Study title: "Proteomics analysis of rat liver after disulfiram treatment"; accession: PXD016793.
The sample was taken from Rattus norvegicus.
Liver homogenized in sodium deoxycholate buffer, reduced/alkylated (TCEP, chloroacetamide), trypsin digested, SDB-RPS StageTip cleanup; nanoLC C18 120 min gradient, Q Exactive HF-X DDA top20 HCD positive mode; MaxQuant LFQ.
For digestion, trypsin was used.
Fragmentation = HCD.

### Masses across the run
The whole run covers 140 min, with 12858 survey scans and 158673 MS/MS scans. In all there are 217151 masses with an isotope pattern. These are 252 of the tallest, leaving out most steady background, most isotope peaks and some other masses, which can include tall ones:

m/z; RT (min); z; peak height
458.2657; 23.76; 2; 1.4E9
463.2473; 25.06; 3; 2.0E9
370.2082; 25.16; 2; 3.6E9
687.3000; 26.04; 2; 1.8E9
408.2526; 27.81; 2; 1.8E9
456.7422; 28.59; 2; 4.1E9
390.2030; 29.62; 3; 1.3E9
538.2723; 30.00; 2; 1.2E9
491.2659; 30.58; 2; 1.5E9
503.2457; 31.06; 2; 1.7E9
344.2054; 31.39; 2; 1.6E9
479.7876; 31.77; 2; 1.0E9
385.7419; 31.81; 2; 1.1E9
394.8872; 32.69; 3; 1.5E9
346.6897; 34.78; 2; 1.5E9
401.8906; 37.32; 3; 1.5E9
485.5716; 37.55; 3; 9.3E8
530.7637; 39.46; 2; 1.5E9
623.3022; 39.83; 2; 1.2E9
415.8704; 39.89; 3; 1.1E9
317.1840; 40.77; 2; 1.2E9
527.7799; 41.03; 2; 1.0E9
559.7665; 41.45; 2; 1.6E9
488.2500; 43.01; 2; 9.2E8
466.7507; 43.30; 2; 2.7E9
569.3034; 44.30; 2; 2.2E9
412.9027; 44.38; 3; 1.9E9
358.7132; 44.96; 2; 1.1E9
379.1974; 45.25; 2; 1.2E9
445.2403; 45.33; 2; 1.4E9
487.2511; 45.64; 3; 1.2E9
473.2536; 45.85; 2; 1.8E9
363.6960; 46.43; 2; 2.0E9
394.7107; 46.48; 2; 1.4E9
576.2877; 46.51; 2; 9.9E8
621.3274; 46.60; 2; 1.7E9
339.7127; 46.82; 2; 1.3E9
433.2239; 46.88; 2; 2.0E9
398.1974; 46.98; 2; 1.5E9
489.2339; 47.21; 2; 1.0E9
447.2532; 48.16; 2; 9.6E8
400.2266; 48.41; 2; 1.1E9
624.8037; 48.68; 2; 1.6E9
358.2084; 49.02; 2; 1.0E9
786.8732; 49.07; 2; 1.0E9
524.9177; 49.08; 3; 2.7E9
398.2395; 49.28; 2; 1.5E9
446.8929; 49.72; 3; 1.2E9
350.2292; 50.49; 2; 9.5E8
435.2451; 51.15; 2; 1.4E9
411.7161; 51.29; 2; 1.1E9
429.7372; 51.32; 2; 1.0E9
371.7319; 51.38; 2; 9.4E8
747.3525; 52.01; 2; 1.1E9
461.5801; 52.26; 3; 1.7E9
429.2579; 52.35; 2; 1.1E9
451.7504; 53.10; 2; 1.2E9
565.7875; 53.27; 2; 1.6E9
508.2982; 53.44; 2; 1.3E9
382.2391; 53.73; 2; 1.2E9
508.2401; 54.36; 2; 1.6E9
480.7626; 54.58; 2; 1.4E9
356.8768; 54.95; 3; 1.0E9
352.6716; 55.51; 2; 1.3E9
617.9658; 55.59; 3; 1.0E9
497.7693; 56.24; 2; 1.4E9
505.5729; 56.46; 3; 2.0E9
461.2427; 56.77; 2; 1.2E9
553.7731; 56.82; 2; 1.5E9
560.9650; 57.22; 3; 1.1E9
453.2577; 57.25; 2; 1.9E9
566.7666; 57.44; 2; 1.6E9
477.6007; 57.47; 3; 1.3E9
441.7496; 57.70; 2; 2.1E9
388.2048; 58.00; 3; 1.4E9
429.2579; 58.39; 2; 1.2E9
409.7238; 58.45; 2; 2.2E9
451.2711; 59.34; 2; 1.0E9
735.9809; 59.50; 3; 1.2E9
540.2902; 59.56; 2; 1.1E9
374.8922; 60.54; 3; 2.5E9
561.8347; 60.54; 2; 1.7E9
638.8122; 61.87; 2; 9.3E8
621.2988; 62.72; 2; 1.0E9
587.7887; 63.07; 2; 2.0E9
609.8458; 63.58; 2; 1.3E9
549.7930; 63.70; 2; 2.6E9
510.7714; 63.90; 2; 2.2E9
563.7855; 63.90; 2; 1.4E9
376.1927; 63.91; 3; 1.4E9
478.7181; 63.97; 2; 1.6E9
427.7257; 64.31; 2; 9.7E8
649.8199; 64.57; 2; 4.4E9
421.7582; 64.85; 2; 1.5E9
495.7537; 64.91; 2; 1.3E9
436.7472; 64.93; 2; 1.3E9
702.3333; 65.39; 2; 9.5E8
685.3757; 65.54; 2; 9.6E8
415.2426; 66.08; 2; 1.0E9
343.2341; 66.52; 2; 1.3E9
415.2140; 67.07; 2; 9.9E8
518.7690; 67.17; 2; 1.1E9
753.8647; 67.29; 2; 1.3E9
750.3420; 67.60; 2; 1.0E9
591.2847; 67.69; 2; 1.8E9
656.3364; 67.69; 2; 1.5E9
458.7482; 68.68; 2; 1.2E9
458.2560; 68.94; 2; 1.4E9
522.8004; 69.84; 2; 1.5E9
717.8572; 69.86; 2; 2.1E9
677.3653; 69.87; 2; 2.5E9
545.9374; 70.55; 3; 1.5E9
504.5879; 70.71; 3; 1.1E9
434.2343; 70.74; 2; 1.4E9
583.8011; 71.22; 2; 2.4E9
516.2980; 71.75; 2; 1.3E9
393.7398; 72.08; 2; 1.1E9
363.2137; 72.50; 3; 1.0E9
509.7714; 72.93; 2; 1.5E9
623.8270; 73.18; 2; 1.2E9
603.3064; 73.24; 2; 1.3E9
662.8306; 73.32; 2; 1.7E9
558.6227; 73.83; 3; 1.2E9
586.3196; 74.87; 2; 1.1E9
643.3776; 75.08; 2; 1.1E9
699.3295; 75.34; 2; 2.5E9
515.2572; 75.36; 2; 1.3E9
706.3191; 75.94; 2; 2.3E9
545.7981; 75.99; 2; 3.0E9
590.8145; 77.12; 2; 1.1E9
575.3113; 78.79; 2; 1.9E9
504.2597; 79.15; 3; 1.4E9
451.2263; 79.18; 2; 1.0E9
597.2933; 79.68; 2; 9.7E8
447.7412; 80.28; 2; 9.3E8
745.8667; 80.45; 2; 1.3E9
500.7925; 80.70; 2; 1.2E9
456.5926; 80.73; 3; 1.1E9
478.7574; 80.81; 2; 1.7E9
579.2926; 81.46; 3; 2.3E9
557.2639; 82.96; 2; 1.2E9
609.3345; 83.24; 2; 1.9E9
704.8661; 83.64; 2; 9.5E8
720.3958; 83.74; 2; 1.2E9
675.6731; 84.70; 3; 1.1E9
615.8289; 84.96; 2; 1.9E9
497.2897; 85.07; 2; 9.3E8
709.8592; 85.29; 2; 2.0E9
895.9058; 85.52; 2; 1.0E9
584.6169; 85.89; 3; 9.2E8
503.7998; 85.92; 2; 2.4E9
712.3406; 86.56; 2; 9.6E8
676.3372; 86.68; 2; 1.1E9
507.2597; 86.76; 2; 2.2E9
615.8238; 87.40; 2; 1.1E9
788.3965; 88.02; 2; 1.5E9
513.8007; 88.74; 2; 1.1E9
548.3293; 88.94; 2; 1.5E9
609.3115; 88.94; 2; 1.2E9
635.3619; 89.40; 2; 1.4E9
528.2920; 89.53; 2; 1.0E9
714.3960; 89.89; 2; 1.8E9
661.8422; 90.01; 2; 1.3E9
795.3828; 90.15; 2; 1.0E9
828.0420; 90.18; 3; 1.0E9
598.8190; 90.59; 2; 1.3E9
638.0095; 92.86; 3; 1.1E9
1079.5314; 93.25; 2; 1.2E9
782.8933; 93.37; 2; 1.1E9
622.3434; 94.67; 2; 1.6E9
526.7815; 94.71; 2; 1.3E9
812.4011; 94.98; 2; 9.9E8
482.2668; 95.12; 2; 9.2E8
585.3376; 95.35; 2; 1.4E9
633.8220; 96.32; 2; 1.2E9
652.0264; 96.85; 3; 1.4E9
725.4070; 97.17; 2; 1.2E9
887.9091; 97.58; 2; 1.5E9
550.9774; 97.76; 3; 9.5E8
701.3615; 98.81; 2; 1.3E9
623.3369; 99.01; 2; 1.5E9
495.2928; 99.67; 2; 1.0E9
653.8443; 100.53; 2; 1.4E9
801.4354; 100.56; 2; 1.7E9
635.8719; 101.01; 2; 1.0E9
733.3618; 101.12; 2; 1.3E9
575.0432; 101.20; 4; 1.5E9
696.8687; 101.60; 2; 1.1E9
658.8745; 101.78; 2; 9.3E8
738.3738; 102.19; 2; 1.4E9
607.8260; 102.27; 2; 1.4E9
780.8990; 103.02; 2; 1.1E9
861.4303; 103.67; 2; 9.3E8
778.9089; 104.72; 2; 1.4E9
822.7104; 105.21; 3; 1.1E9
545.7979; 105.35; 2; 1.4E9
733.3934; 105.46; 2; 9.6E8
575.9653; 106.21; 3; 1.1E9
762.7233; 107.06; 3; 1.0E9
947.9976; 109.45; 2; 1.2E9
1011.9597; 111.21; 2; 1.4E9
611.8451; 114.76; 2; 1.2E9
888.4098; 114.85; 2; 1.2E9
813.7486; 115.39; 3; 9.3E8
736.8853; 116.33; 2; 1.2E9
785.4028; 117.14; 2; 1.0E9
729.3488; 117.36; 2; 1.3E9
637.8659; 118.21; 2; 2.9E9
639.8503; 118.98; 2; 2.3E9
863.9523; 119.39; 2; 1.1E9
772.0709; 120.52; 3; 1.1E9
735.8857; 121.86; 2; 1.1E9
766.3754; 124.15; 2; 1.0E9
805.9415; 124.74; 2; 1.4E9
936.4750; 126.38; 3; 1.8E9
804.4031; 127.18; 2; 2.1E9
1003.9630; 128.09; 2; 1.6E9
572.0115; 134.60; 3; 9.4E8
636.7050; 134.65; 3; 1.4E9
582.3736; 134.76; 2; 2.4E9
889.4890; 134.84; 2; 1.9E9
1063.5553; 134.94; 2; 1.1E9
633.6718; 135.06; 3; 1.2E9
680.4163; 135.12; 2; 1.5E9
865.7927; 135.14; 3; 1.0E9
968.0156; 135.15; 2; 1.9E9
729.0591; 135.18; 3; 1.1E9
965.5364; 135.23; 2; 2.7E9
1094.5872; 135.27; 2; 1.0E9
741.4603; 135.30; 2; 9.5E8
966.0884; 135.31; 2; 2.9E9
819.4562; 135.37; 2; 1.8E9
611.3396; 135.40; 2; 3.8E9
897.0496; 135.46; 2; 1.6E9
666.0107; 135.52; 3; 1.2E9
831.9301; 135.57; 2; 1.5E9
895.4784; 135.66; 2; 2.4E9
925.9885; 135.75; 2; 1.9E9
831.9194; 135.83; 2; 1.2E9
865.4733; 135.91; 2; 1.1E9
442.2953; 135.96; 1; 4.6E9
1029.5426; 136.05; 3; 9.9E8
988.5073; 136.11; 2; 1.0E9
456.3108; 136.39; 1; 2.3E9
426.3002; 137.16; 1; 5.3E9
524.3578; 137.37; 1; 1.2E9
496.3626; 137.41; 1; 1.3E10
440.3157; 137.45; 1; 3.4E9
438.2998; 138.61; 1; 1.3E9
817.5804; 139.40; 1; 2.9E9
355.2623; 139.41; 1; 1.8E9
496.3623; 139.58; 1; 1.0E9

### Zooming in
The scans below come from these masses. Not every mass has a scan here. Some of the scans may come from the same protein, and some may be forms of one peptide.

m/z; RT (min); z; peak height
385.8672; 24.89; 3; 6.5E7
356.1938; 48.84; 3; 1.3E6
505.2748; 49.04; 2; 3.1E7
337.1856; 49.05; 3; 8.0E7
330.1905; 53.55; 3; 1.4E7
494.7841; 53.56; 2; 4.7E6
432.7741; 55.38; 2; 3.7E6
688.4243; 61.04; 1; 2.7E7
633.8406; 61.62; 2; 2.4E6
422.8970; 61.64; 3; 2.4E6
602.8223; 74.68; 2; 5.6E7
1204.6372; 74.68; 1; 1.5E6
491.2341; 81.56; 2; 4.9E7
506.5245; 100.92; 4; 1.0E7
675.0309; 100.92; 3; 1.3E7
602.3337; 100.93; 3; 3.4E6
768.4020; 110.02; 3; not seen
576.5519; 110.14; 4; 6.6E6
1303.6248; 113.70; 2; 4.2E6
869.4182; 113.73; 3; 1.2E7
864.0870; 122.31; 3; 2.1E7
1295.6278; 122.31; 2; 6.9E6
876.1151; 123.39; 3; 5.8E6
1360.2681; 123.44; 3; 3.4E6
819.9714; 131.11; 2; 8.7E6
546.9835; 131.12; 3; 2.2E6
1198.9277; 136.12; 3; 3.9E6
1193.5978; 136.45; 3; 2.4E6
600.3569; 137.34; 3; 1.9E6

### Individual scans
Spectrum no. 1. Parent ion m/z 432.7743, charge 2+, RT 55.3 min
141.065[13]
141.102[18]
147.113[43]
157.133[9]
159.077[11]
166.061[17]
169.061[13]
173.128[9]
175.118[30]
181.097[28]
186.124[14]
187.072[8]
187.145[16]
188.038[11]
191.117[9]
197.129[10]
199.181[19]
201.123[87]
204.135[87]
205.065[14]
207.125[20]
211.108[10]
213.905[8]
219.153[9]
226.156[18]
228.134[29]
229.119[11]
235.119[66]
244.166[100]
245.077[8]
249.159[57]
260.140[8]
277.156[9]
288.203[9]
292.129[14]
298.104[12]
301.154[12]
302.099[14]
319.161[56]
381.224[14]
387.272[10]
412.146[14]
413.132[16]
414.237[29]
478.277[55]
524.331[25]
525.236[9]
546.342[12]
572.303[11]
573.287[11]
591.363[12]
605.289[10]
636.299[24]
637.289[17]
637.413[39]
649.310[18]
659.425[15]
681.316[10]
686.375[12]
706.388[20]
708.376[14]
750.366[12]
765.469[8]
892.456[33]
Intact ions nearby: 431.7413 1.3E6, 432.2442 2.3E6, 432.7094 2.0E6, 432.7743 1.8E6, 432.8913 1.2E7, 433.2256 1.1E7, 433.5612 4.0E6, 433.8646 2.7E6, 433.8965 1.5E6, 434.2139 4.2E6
Candidates, best first:
#1 VQLHVLR | firm
Protein: N-fatty-acyl-amino acid synthase/hydrolase PM20D1 (Pm20d1, A6IC31)
Ion assignments: b4+ 478.277, y5+ 637.413, y1+ 175.118, b2+ 228.134, y4+ 524.331, b2-NH3+ 211.108, y3+ 387.272, y2+ 288.203, y6+ 765.469
Probably co-isolated: IYQGEDLPHPK [z=3] - y1+ 147.113, y2+ 244.166, b2+ 277.156, y3+ 381.224, y5+ 591.363, y6+ 706.388, y8+ 892.456

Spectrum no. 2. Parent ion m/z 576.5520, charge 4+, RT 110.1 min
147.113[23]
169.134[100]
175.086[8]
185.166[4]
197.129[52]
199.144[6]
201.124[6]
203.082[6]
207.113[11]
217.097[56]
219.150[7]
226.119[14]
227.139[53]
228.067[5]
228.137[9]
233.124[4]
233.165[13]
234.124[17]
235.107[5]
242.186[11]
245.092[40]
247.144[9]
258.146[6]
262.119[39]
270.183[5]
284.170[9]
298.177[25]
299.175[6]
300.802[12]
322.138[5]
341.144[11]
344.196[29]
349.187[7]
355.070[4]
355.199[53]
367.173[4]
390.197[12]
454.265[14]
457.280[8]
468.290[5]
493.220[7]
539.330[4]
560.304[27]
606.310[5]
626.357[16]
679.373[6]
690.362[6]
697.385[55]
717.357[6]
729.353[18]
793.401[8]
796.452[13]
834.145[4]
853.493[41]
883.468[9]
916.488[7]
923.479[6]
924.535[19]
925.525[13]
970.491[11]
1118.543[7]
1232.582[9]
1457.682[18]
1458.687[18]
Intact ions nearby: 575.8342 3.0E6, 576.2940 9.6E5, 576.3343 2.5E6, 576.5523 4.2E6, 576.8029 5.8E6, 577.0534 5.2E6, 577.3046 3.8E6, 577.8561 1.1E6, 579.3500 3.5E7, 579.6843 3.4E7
Candidates, best first:
#1 FNPVFLKPQDFSSVHGINEK | firm
Protein: N-fatty-acyl-amino acid synthase/hydrolase PM20D1 (Pm20d1, A6IC31)
Ion assignments: b2-NH3+ 245.092, b2+ 262.119, PVF internal 344.196, y5+ 560.304, y1+ 147.113, y13+ isotope 1458.687, y13++ 729.353, y13+ 1457.682, a2+ 234.124, b8-H2O+ 925.525, y3+ 390.197, PQD internal 341.144, y9+ 970.491, y11+ 1232.582, y8+ 883.468, PVFL internal 457.280, y14++ 793.401, y6++ 349.187, y16++ 923.479, y2-H2O+ 258.146, FSS internal 322.138, y6+++ 233.124

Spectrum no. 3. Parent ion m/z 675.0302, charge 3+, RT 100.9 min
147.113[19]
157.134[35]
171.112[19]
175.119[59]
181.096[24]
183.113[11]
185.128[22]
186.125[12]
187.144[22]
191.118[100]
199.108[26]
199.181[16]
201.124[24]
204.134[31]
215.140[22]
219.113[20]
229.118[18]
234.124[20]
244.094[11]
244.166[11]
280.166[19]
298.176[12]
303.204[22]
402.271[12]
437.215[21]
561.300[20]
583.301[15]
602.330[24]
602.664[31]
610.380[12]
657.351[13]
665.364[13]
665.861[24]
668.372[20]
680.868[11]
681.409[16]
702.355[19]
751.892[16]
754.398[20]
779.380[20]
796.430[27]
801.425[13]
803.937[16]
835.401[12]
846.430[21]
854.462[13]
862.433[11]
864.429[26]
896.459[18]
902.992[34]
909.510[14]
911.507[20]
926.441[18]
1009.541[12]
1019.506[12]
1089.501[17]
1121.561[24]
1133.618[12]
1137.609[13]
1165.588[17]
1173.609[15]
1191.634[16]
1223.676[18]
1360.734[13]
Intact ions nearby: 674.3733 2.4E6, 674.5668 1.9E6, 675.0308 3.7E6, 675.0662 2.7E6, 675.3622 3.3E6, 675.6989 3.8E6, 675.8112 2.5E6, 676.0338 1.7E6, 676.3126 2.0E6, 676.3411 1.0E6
Candidates, best first:
#1 AFPTVFHSNLIQHEVVGK | firm
Protein: N-fatty-acyl-amino acid synthase/hydrolase PM20D1 (Pm20d1, A6IC31)
Ion assignments: a2+ 191.118, y16++ 902.992, y16+++ isotope 602.664, y2+ 204.134, y7+ 796.430, y16+++ 602.330, y3+ 303.204, b2+ 219.113, y6+ 668.372, y13++ 754.398, PTV-H2O internal 280.166, y1+ 147.113, y11+ 1223.676, y14++ 803.937, y8+ 909.510, y15++ 854.462, y12+ 1360.734, y2-H2O+ 186.125, PTV internal 298.176, y4+ 402.271, y12++ 680.868

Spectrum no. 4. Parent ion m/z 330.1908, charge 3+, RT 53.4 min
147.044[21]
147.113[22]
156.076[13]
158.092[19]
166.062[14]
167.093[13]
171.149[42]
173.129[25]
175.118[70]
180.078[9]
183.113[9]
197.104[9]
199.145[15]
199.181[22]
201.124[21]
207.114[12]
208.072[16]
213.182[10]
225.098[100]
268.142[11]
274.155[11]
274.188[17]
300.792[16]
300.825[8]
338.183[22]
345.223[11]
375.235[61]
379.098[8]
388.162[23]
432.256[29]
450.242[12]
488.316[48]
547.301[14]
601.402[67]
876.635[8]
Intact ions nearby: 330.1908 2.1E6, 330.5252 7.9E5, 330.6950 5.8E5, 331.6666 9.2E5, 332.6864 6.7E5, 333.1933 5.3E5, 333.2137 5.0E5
Candidates, best first:
#1 YSHLLTVR | firm
Protein: N-fatty-acyl-amino acid synthase/hydrolase PM20D1 (Pm20d1, A6IC31)
Ion assignments: y1+ 175.118, y5+ 601.402, y3+ 375.235, y4+ 488.316, b3+ 388.162, SHL internal 338.183, y1-NH3+ 158.092, y2+ 274.188

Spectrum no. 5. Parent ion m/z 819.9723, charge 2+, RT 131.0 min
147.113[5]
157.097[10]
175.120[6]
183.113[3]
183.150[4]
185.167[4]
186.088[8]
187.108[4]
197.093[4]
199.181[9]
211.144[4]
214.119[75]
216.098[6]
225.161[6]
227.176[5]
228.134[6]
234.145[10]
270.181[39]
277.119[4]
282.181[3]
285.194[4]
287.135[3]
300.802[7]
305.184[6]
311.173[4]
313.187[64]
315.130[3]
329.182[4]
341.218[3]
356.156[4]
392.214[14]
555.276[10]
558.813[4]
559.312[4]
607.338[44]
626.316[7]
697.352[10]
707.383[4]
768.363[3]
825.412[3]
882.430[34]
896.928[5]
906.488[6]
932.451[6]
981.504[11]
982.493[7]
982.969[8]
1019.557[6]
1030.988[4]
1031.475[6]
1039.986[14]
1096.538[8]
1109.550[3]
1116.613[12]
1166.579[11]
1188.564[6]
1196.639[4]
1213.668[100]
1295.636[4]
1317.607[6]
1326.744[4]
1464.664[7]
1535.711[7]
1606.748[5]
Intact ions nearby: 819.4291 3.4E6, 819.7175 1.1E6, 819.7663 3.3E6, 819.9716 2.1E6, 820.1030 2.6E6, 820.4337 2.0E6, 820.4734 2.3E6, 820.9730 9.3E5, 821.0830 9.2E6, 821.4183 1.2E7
Candidates, best first:
#1 VNVIPPLAQATVNFR | firm
Protein: N-fatty-acyl-amino acid synthase/hydrolase PM20D1 (Pm20d1, A6IC31)
Ion assignments: y11+ 1213.668, b2+ 214.119, b3+ 313.187, y11++ 607.338, y10+ 1116.613, y1+ 175.120, y8+ 906.488, y9+ 1019.557, a3+ 285.194, y10++ isotope 559.312, IP-CO internal 183.150, y6+ 707.383, y12+ 1326.744, y10++ 558.813, y11-NH3+ 1196.639, b2-NH3+ 197.093, IP internal 211.144, PLA internal 282.181

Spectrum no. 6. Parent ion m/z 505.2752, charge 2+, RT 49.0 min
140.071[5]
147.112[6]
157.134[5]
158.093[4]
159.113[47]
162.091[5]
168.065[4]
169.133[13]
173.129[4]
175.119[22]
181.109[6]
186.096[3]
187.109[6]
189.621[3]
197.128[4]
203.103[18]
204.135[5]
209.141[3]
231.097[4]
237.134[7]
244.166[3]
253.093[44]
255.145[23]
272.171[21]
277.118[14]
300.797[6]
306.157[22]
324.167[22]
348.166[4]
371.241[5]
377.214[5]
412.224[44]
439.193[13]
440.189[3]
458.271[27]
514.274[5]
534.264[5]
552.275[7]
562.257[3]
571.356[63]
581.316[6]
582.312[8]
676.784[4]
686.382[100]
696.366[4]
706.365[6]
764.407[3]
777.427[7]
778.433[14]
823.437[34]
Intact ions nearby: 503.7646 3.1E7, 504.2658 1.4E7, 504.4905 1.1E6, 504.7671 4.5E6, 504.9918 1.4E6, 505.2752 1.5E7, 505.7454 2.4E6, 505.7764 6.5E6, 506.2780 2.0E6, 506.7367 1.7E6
Candidates, best first:
#1 SVHDLSVPR | firm
Protein: Mitochondrial carnitine/acylcarnitine carrier protein (Slc25a20, P97521)
Ion assignments: y6+ 686.382, y5+ 571.356, a2+ 159.113, HD internal 253.093, y7++ 412.224, y7+ 823.437, y4+ 458.271, y2-NH3+ 255.145, y1+ 175.119, b3-H2O+ 306.157, b3+ 324.167, y2+ 272.171, b4+ 439.193, VP-CO internal 169.133, VH internal 237.134, b5+ 552.275, b2+ 187.109, b5-H2O+ 534.264, y3+ 371.241, y1-NH3+ 158.093, VP internal 197.128, VH-CO internal 209.141

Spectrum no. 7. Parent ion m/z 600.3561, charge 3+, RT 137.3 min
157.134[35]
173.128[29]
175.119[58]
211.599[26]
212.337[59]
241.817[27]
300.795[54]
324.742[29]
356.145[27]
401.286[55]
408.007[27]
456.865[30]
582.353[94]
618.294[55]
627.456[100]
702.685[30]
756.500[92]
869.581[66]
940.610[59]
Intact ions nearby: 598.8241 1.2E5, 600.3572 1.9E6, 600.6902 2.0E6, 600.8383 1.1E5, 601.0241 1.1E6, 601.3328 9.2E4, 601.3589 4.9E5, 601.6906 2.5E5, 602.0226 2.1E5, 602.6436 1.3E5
Candidates, best first:
#1 NSVM(ox)AVLQALELLLIR | good
Protein: N-fatty-acyl-amino acid synthase/hydrolase PM20D1 (Pm20d1, A6IC31)
Ion assignments: y5+ 627.456, y6+ 756.500, y7+ 869.581, y8+ 940.610, y1+ 175.119, y3+ 401.286, b6+ 618.294

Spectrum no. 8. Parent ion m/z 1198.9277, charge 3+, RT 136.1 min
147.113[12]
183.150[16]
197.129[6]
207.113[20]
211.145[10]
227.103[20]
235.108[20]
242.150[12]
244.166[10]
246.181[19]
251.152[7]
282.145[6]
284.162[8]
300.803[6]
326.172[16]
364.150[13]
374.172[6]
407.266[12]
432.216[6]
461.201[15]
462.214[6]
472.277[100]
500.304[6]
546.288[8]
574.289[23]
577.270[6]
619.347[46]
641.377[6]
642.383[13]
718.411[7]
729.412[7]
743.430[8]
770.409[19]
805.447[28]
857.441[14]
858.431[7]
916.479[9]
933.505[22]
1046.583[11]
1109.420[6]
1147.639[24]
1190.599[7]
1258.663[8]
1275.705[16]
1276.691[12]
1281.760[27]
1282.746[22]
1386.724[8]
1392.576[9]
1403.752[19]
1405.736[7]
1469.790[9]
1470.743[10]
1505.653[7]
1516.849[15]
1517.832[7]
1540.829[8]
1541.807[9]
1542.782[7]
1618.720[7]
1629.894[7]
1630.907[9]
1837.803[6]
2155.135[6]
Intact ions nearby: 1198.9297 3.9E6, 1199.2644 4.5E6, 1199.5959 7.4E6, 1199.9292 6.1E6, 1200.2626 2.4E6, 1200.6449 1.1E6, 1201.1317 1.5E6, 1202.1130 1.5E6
Candidates, best first:
#1 SFEPLPVSPSDDQAM(ox)GYQLLQQTIQSVFPEVK | firm
Protein: N-fatty-acyl-amino acid synthase/hydrolase PM20D1 (Pm20d1, A6IC31)
Ion assignments: y4+ 472.277, y5+ 619.347, y7+ 805.447, y10+ 1147.639, b5+ 574.289, y8+ 933.505, b2+ 235.108, EP internal 227.103, a2+ 207.113, y2+ 246.181, y12+ 1403.752, b7+ 770.409, PL-CO internal 183.150, y11+ 1275.705, PEV internal 326.172, y13+ 1516.849, b4+ 461.201, b8+ 857.441, b3+ 364.150, PLPV internal 407.266, y1+ 147.113, QL internal 242.150, y9+ 1046.583, PL internal 211.145, y8-NH3+ 916.479, y12-NH3+ 1386.724, PVS internal 284.162, y11-NH3+ 1258.663, y6+ 718.411, FEP internal 374.172, PV internal 197.129, b17+ 1837.803

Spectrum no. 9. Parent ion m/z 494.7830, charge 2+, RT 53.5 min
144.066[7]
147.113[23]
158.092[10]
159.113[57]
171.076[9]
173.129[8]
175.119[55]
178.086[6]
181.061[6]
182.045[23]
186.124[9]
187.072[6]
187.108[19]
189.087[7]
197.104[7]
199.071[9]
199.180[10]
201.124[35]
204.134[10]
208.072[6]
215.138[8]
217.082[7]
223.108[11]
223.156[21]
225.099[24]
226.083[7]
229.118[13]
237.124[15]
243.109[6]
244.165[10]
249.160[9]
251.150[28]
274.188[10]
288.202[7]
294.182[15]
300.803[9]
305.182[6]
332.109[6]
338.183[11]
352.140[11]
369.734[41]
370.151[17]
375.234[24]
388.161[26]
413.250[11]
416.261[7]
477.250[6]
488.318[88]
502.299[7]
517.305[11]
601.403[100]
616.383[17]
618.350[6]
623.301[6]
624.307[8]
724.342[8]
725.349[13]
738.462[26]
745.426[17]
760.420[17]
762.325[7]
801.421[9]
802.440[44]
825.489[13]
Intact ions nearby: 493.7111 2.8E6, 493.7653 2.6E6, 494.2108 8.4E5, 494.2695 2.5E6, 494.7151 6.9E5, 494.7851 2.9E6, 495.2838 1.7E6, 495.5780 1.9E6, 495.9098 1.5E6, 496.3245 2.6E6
Same neutral mass as scan 4, at another charge and at about the same time. Shared peaks include that scan's b3+, y1+, y2+, y3+, y4+ and y5+.
Candidates, best first:
#1 YSHLLTVR | firm
Protein: N-fatty-acyl-amino acid synthase/hydrolase PM20D1 (Pm20d1, A6IC31)
Ion assignments: y5+ 601.403, y4+ 488.318, y1+ 175.119, y6++ 369.734, b3+ 388.161, y6+ 738.462, y3+ 375.234, b3-H2O+ 370.151, y7+ 825.489, y7++ 413.250, a2+ 223.108, SHL internal 338.183, y1-NH3+ 158.092, y2+ 274.188

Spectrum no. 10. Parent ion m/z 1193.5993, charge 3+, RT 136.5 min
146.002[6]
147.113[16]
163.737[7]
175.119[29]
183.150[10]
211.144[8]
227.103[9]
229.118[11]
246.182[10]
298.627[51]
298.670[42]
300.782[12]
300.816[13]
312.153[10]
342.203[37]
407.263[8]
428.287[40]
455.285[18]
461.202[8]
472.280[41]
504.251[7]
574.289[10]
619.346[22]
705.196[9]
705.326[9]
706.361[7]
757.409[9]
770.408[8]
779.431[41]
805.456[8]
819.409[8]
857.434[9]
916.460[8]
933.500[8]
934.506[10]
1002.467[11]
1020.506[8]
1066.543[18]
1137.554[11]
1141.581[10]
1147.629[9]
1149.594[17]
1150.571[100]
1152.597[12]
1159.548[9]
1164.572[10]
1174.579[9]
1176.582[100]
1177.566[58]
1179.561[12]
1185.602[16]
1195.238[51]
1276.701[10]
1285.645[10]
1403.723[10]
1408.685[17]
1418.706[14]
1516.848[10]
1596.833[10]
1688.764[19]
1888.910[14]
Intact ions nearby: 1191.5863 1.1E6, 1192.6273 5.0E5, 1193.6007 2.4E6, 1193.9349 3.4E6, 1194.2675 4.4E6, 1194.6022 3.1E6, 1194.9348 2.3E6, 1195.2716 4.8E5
Against scan 8, this peptide measures about 15.99 Da lighter. Recurring here: that scan's y1+, y2+, y4+, y5+, y7+, y8+, y10+ and y13+.
Candidates, best first:
#1 SFEPLPVSPSDDQAMGYQLLQQTIQSVFPEVK | good
Protein: N-fatty-acyl-amino acid synthase/hydrolase PM20D1 (Pm20d1, A6IC31)
Ion assignments: y4+ 472.280, y5+ 619.346, y1+ 147.113, y2+ 246.182, y13+ 1516.848, b5+ 574.289, b8+ 857.434, y10+ 1147.629, y8-NH3+ 916.460, y7+ 805.456, y8+ 933.500, b4+ 461.202, b7+ 770.408

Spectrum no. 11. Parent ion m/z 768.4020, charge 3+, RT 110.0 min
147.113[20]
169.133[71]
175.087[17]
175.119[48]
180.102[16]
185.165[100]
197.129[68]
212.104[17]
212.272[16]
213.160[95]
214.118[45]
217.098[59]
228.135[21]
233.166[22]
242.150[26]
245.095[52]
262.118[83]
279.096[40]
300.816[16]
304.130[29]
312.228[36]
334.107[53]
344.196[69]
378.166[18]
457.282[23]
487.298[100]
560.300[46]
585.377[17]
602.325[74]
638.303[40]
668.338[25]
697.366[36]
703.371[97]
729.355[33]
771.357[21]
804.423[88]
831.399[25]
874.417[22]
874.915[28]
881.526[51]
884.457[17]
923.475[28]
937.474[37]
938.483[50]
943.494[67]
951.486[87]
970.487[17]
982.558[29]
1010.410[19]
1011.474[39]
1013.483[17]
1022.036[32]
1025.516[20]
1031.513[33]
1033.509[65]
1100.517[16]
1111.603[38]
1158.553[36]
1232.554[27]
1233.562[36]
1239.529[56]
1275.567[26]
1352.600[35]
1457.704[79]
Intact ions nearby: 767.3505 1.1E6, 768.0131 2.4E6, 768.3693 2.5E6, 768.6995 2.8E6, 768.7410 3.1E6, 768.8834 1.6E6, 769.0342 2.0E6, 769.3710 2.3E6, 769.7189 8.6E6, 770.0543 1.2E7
Same neutral mass as scan 2, in a different charge state and at about the same time. The peaks in common include scan 2's b2+, y1+, y5+, y9+, y13+, y13++ and y16++.
Candidates, best first:
#1 FNPVFLKPQDFSSVHGINEK | good
Protein: N-fatty-acyl-amino acid synthase/hydrolase PM20D1 (Pm20d1, A6IC31)
Ion assignments: b2+ 262.118, y13+ 1457.704, b2-NH3+ 245.095, y5+ 560.300, y6+ 697.366, y13++ 729.355, y16++ 923.475, y1+ 147.113, y9+ 970.487

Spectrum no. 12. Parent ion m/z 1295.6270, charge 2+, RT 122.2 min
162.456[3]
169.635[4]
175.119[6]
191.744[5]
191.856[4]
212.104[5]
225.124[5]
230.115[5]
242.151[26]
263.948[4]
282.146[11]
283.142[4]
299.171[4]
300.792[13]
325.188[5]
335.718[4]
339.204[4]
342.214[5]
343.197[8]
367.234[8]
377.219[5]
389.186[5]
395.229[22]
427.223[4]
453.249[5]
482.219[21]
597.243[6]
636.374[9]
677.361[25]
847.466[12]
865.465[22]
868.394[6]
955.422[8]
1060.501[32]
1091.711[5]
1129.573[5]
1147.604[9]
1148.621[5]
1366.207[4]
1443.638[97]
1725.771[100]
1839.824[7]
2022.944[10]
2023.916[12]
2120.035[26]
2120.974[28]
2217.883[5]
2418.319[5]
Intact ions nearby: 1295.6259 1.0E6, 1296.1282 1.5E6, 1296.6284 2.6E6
Candidates, best first:
#1 LQTQPPSLPGQPPMYSGTIDC(cam)FR | firm
Protein: Mitochondrial carnitine/acylcarnitine carrier protein (Slc25a20, P97521)
Ion assignments: y15+ 1725.771, y12+ 1443.638, y19++ 1060.501, b2+ 242.151, PPSL internal 395.229, b8+ 865.465, y3+ 482.219, b8-H2O+ 847.466, PPS internal 282.146, y18+ 2022.944, b11+ 1147.604, b3+ 343.197, y8+ 955.422, y7+ 868.394, y1+ 175.119, y4+ 597.243, b2-NH3+ 225.124, QT-H2O internal 212.104, QT internal 230.115, b3-H2O+ 325.188, b4-H2O+ 453.249, PGQ internal 283.142

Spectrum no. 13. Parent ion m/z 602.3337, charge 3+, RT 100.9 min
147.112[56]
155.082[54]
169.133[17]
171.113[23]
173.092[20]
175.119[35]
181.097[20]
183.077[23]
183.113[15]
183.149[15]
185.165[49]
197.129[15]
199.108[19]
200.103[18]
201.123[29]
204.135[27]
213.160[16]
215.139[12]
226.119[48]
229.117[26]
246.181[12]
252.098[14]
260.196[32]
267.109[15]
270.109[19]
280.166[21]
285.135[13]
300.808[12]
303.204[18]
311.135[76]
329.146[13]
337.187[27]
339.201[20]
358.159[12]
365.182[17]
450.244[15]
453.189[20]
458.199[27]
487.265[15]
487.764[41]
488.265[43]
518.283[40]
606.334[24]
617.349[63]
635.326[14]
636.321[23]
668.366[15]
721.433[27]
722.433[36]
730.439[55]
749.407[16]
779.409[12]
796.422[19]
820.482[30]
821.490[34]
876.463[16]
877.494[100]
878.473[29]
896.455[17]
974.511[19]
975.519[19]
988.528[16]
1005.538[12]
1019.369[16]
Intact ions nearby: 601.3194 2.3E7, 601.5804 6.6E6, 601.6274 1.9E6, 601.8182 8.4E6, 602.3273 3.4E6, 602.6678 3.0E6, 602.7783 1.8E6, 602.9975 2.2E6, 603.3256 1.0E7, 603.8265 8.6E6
Compared with scan 3, the neutral mass is about 218.09 Da lighter. Recurring here: scan 3's y1+, y2+, y3+, y6+ and y7+.
Candidates, best first:
#1 PTVFHSNLIQHEVVGK | tentative
Protein: N-fatty-acyl-amino acid synthase/hydrolase PM20D1 (Pm20d1, A6IC31), if the peptide is right
Ion assignments: y1+ 147.112, y2+ 204.135, a2+ 171.113, b3-H2O+ 280.166, b2-H2O+ 181.097, y7+ 796.422, b2+ 199.108, y3+ 303.204, b8+ 896.455, y6+ 668.366, y7-NH3+ 779.409

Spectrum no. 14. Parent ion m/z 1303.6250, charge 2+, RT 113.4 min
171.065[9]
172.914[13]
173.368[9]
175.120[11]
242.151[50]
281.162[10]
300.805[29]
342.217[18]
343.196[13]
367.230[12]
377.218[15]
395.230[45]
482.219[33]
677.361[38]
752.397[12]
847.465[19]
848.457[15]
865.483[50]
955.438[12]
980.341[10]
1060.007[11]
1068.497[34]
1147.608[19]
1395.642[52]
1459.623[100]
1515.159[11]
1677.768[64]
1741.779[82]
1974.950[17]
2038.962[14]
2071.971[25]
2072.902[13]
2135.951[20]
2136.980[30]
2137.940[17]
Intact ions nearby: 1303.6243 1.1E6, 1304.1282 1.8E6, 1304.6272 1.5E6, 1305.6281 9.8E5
Against scan 12, the neutral mass is about 16.00 Da heavier. Shared peaks include that scan's b2+, b3+, b8+, b11+, y1+, y3+ and y8+. Moved by the same mass, divided by the ion's charge: scan 12's y12+ to 1459.623, y15+ to 1741.779, y18+ to 2038.962, y19++ to 1068.497.
Candidates, best first:
#1 LQTQPPSLPGQPPM(ox)YSGTIDC(cam)FR | good
Protein: Mitochondrial carnitine/acylcarnitine carrier protein (Slc25a20, P97521)
Ion assignments: y12+ 1459.623, y15+ 1741.779, y15-CH4SO+ 1677.768, y12-CH4SO+ 1395.642, b8+ 865.483, b2+ 242.151, PPSL internal 395.230, y19++ 1068.497, y3+ 482.219, y19+ 2135.951, b8-H2O+ 847.465, b11+ 1147.608, y18-CH4SO+ 1974.950, b8-NH3+ 848.457, y18+ 2038.962, b3+ 343.196, b7+ 752.397, y8+ 955.438, y1+ 175.120

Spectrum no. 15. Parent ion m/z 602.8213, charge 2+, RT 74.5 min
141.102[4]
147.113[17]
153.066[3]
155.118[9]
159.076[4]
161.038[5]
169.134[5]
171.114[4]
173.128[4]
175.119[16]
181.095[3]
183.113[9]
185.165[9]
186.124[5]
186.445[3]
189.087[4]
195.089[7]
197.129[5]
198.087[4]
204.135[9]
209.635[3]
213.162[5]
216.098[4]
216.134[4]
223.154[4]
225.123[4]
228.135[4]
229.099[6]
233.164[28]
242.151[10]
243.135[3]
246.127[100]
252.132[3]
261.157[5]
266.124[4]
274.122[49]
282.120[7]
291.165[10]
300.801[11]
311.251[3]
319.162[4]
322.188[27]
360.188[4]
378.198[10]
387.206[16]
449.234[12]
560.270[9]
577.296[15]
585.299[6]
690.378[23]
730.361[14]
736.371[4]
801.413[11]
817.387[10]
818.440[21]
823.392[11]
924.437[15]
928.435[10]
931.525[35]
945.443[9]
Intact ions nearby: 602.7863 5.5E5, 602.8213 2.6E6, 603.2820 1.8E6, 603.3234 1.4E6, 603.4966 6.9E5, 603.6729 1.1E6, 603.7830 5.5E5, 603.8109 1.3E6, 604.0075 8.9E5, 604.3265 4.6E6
Candidates, best first:
#1 C(cam)LLQIQASSGK | firm
Protein: Mitochondrial carnitine/acylcarnitine carrier protein (Slc25a20, P97521)
Ion assignments: a2+ 246.127, b2+ 274.122, y9+ 931.525, y7+ 690.378, y8+ 818.440, y1+ 147.113, b3+ 387.206, y6+ 577.296, y5+ 449.234, y8-NH3+ 801.413, y3+ 291.165, y4+ 378.198, LQ internal 242.151, y2+ 204.135, y6-NH3+ 560.270, y2-H2O+ 186.124, y4-H2O+ 360.188, y5++ 225.123, AS internal 159.076

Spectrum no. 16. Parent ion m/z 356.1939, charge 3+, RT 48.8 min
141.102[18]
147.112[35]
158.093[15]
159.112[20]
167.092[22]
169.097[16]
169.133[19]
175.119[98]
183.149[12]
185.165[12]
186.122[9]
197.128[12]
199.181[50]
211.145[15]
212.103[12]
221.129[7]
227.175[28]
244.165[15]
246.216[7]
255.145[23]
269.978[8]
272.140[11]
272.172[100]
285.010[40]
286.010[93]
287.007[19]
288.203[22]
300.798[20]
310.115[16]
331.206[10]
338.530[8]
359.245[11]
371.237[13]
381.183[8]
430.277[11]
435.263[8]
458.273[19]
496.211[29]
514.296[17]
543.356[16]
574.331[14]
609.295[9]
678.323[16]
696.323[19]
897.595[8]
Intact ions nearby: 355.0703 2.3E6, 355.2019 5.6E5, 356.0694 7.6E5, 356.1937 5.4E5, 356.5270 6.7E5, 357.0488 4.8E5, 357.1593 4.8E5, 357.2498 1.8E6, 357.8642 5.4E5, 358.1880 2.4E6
Against scan 6, this peptide measures about 57.02 Da heavier. The peaks in common include scan 6's y1+, y2+, y3+ and y4+. Moved by the same mass: that scan's b3+ to 381.183, b4+ to 496.211, b5+ to 609.295.
Candidates, best first:
#1 SVH(cam)DLSVPR | tentative
#2 (cam)-SVHDLSVPR | speculative
The peaks do not settle the modification site.
Protein: Mitochondrial carnitine/acylcarnitine carrier protein (Slc25a20, P97521), if the peptide is right
Ion assignments (top candidate): y2+ 272.172, y1+ 175.119, b4+ 496.211, y2-NH3+ 255.145, a2+ 159.112, b6+ 696.323, VP-CO internal 169.133, y4+ 458.273, b6-H2O+ 678.323, b2-H2O+ 169.097, y1-NH3+ 158.093, y3+ 371.237, VP internal 197.128, y3++ 186.122, b5+ 609.295, b3+ 381.183, y4-NH3++ 221.129

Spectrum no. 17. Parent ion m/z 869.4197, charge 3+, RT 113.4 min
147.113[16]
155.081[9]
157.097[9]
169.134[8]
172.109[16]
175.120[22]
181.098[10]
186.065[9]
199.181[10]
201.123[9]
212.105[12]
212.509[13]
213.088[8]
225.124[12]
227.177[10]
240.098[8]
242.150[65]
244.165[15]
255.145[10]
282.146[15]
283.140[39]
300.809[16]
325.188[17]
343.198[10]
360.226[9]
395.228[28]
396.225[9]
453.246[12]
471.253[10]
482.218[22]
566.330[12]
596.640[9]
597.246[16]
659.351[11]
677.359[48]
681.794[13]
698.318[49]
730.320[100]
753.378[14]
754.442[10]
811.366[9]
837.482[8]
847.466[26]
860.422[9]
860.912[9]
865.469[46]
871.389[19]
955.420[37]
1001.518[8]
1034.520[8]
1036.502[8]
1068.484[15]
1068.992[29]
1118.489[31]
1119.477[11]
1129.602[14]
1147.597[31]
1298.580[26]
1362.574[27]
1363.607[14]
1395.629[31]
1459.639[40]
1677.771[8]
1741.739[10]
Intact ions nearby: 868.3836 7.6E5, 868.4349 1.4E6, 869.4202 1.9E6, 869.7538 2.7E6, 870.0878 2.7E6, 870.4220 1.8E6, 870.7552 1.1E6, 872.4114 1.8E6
The same neutral mass as scan 14, at another charge and at about the same time. Recurring here: scan 14's b3+, b8+, b11+, y1+, y3+, y8+, y12+ and y19++.
Candidates, best first:
#1 LQTQPPSLPGQPPM(ox)YSGTIDC(cam)FR | firm
Protein: Mitochondrial carnitine/acylcarnitine carrier protein (Slc25a20, P97521)
Ion assignments: y12++ 730.320, b2+ 242.150, y12-CH4SO++ 698.318, b8+ 865.469, y12+ 1459.639, PGQ internal 283.140, y8+ 955.420, y9+ 1118.489, b11+ 1147.597, y12-CH4SO+ 1395.629, y19++ isotope 1068.992, PPSL internal 395.228, y11+ 1362.574, y11-CH4SO+ 1298.580, b8-H2O+ 847.466, y3+ 482.218, y1+ 175.120, y15++ 871.389, b3-H2O+ 325.188, y4+ 597.246, y19++ 1068.484, PPS internal 282.146, b11-H2O+ 1129.602, y11++ 681.794, b4-H2O+ 453.246, b2-NH3+ 225.124, y15+ 1741.739, b4+ 471.253, b3+ 343.198, y6+ 811.366, PG internal 155.081, LPGQ internal 396.225, SL internal 201.123, y19-CH4SO++ 1036.502, y15-CH4SO+ 1677.771, a8+ 837.482

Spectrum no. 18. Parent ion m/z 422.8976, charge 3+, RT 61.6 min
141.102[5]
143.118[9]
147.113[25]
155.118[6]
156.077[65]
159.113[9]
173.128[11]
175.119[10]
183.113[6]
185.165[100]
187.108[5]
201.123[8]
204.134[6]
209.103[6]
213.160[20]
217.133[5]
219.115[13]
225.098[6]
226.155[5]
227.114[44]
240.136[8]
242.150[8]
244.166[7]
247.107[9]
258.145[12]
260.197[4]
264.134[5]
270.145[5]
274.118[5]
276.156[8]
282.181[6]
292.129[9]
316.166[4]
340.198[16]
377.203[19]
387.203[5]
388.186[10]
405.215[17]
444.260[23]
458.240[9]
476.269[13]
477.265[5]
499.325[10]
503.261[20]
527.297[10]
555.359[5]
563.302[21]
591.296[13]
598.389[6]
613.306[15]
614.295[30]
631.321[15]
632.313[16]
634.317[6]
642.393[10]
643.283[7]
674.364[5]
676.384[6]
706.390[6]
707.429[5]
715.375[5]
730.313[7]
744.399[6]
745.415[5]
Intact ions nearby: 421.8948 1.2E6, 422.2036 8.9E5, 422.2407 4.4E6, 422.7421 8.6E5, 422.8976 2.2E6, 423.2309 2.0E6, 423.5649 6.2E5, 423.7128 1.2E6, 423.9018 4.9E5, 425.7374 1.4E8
Candidates, best first:
#1 KPFAM(ox)ISVTEK | firm
Protein: N-fatty-acyl-amino acid synthase/hydrolase PM20D1 (Pm20d1, A6IC31)
Ion assignments: y1+ 147.113, b4+ 444.260, y5+ 563.302, y3+ 377.203, y4+ 476.269, b5+ 591.296, y2-H2O+ 258.145, b5-CH4SO+ 527.297, y2+ 276.156, y6+ 676.384, b7-H2O++ 387.203, b2+ 226.155

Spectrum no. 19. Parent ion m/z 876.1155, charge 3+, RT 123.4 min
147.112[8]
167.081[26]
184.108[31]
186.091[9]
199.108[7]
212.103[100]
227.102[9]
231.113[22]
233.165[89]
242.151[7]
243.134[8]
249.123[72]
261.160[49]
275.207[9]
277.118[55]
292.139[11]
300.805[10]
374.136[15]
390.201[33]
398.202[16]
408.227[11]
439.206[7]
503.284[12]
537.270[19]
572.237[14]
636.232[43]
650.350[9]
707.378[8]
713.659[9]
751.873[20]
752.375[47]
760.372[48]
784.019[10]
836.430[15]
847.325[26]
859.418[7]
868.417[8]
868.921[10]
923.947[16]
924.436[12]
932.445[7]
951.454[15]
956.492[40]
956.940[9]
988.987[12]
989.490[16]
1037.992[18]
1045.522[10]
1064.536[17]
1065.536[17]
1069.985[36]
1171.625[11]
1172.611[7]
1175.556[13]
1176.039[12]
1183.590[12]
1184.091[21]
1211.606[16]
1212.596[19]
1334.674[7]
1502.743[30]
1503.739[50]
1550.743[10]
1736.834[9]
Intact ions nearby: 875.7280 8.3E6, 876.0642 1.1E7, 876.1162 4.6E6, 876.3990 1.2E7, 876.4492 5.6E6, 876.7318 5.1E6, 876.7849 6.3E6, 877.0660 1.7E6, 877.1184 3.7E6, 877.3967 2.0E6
Candidates, best first:
#1 FIFELIQNADTYSKPVPHQHEL | firm
Protein: N-fatty-acyl-amino acid synthase/hydrolase PM20D1 (Pm20d1, A6IC31)
Ion assignments: a2+ 233.165, b2+ 261.160, y6+ 760.372, y8+ 956.492, IFE internal 390.201, b20++ isotope 1184.091, b4+ 537.270, y17++ isotope 989.490, y3+ 398.202, y16-NH3++ 923.947, b20++ 1183.590, IFEL internal 503.284, y17++ 988.987, b3+ 408.227, y10+ 1171.625, y15++ isotope 868.921, y18++ 1045.522, y13+ 1550.743, b5+ 650.350, y15++ 868.417, y2-H2O+ 243.134, y15-H2O++ 859.418, y16++ 932.445, y11+ 1334.674

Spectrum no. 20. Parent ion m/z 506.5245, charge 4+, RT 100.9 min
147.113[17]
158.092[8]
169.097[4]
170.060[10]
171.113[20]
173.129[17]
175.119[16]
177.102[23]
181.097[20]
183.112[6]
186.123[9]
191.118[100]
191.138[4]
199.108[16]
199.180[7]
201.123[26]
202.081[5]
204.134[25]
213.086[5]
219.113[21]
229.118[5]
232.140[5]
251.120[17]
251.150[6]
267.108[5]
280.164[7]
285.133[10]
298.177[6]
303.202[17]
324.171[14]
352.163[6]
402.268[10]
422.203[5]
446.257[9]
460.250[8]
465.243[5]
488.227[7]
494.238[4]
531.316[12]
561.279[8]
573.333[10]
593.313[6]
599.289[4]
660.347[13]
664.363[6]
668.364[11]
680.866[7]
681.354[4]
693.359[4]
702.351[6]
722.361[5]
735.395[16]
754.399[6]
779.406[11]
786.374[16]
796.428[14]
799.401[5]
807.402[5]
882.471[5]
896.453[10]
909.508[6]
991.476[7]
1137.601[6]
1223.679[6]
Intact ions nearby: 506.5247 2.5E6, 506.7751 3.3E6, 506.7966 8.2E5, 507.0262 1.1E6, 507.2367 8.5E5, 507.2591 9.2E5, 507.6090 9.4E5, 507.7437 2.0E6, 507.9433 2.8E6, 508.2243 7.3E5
The same neutral mass as scan 3, at another charge and at about the same time. The peaks in common include that scan's y3+, y4+, y6+, y7+, y8+, y11+, y12++ and y13++.
Candidates, best first:
#1 AFPTVFHSNLIQHEVVGK | firm
Protein: N-fatty-acyl-amino acid synthase/hydrolase PM20D1 (Pm20d1, A6IC31)
Ion assignments: a2+ 191.118, y2+ 204.134, b2+ 219.113, y3+ 303.202, y1+ 147.113, y7+ 796.428, y5+ 531.316, y7-NH3+ 779.406, y6+ 668.364, y4+ 402.268, y8-H2O++ 446.257, y2-H2O+ 186.123, PTV-H2O internal 280.164, y12++ 680.866, PTV internal 298.177, y11+ 1223.679, y8+ 909.508, y13++ 754.399, HEVV internal 465.243, QHEV internal 494.238

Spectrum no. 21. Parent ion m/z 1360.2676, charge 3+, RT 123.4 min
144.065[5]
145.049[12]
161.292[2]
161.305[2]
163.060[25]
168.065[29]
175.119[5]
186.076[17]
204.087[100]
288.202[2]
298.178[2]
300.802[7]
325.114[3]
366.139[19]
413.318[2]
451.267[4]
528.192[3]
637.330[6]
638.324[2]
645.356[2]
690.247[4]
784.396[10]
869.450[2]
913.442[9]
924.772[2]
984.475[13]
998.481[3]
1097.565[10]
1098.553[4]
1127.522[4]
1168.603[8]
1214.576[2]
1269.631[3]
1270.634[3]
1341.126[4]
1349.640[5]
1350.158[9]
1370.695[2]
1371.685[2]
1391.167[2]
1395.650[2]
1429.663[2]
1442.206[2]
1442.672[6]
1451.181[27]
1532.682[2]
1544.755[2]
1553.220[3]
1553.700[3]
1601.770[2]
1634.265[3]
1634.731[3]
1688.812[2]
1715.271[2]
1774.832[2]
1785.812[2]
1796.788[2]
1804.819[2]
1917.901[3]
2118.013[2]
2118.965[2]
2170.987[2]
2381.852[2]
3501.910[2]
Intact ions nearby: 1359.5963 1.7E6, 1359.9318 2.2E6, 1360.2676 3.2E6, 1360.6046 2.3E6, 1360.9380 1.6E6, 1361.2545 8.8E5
Candidates, best first:
#1 IPTVSFSHEESN(HexNAc2Hex6)TTALAEFGEYIR isolated at M+2 | good
Protein: N-fatty-acyl-amino acid synthase/hydrolase PM20D1 (Pm20d1, A6IC31)
Ion assignments: ox HexNAc 204.087, ox HexNAc-2H2O 168.065, Y1++ 1451.181, ox HexHexNAc 366.139, ox HexNAc-H2O 186.076, y8+ 984.475, y6+ 784.396, y9+ 1097.565, y7+ 913.442, y10+ 1168.603, y5+ 637.330, y1+ 175.119, Y0++ 1349.640, ox HexNAc fragment 144.065, y3+ 451.267, b10+ 1127.522, ox Hex2HexNAc 528.192, b9+ 998.481, y11+ isotope 1270.634, y11+ 1269.631, b15+ 1601.770, b20+ 2118.965, y12+ 1370.695, b8+ 869.450, b11+ 1214.576, b13+ 1429.663, b6+ 645.356, PTV internal 298.178, y2+ 288.202

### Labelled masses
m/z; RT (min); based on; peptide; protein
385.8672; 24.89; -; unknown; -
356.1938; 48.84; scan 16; SVH(cam)DLSVPR (uncertain); Slc25a20, if the peptide is right
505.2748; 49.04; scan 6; SVHDLSVPR; Slc25a20
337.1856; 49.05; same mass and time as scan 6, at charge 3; SVHDLSVPR; Slc25a20
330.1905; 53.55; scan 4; YSHLLTVR; Pm20d1
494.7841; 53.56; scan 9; YSHLLTVR; Pm20d1
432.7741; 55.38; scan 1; VQLHVLR; Pm20d1
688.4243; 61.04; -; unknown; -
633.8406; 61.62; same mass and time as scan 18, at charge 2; KPFAM(ox)ISVTEK; Pm20d1
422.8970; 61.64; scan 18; KPFAM(ox)ISVTEK; Pm20d1
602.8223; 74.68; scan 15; C(cam)LLQIQASSGK; Slc25a20
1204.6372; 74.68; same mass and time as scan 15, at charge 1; C(cam)LLQIQASSGK; Slc25a20
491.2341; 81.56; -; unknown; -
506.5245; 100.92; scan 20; AFPTVFHSNLIQHEVVGK; Pm20d1
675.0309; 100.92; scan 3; AFPTVFHSNLIQHEVVGK; Pm20d1
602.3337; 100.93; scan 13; PTVFHSNLIQHEVVGK (uncertain); Pm20d1, if the peptide is right
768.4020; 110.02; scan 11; FNPVFLKPQDFSSVHGINEK; Pm20d1
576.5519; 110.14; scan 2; FNPVFLKPQDFSSVHGINEK; Pm20d1
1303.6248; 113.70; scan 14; LQTQPPSLPGQPPM(ox)YSGTIDC(cam)FR; Slc25a20
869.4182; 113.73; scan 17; LQTQPPSLPGQPPM(ox)YSGTIDC(cam)FR; Slc25a20
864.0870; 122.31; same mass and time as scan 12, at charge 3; LQTQPPSLPGQPPMYSGTIDC(cam)FR; Slc25a20
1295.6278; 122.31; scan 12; LQTQPPSLPGQPPMYSGTIDC(cam)FR; Slc25a20
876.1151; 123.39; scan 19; FIFELIQNADTYSKPVPHQHEL; Pm20d1
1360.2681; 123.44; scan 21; IPTVSFSHEESN(HexNAc2Hex6)TTALAEFGEYIR isolated at M+2; Pm20d1
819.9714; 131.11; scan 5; VNVIPPLAQATVNFR; Pm20d1
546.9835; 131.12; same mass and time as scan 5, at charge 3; VNVIPPLAQATVNFR; Pm20d1
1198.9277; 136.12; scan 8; SFEPLPVSPSDDQAM(ox)GYQLLQQTIQSVFPEVK; Pm20d1
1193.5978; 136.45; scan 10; SFEPLPVSPSDDQAMGYQLLQQTIQSVFPEVK; Pm20d1
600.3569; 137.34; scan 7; NSVM(ox)AVLQALELLLIR; Pm20d1

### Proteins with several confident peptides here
- Scans 1, 2, 3, 4, 5, 7, 8, 9, 10, 11, 18, 19, 20 and 21: 10 peptides of N-fatty-acyl-amino acid synthase/hydrolase PM20D1 (Pm20d1, A6IC31). These scans cover residues 61-84, 86-111, 160-175, 233-243, 350-364, 387-425, 451-470 and 482-503 of its 503 residues. Scan 13 may belong here too.
- Scans 6, 12, 14, 15 and 17: 3 peptides of Mitochondrial carnitine/acylcarnitine carrier protein (Slc25a20, P97521). These scans cover residues 38-60, 136-146 and 203-211 of its 301 residues. Scan 16 may belong here too.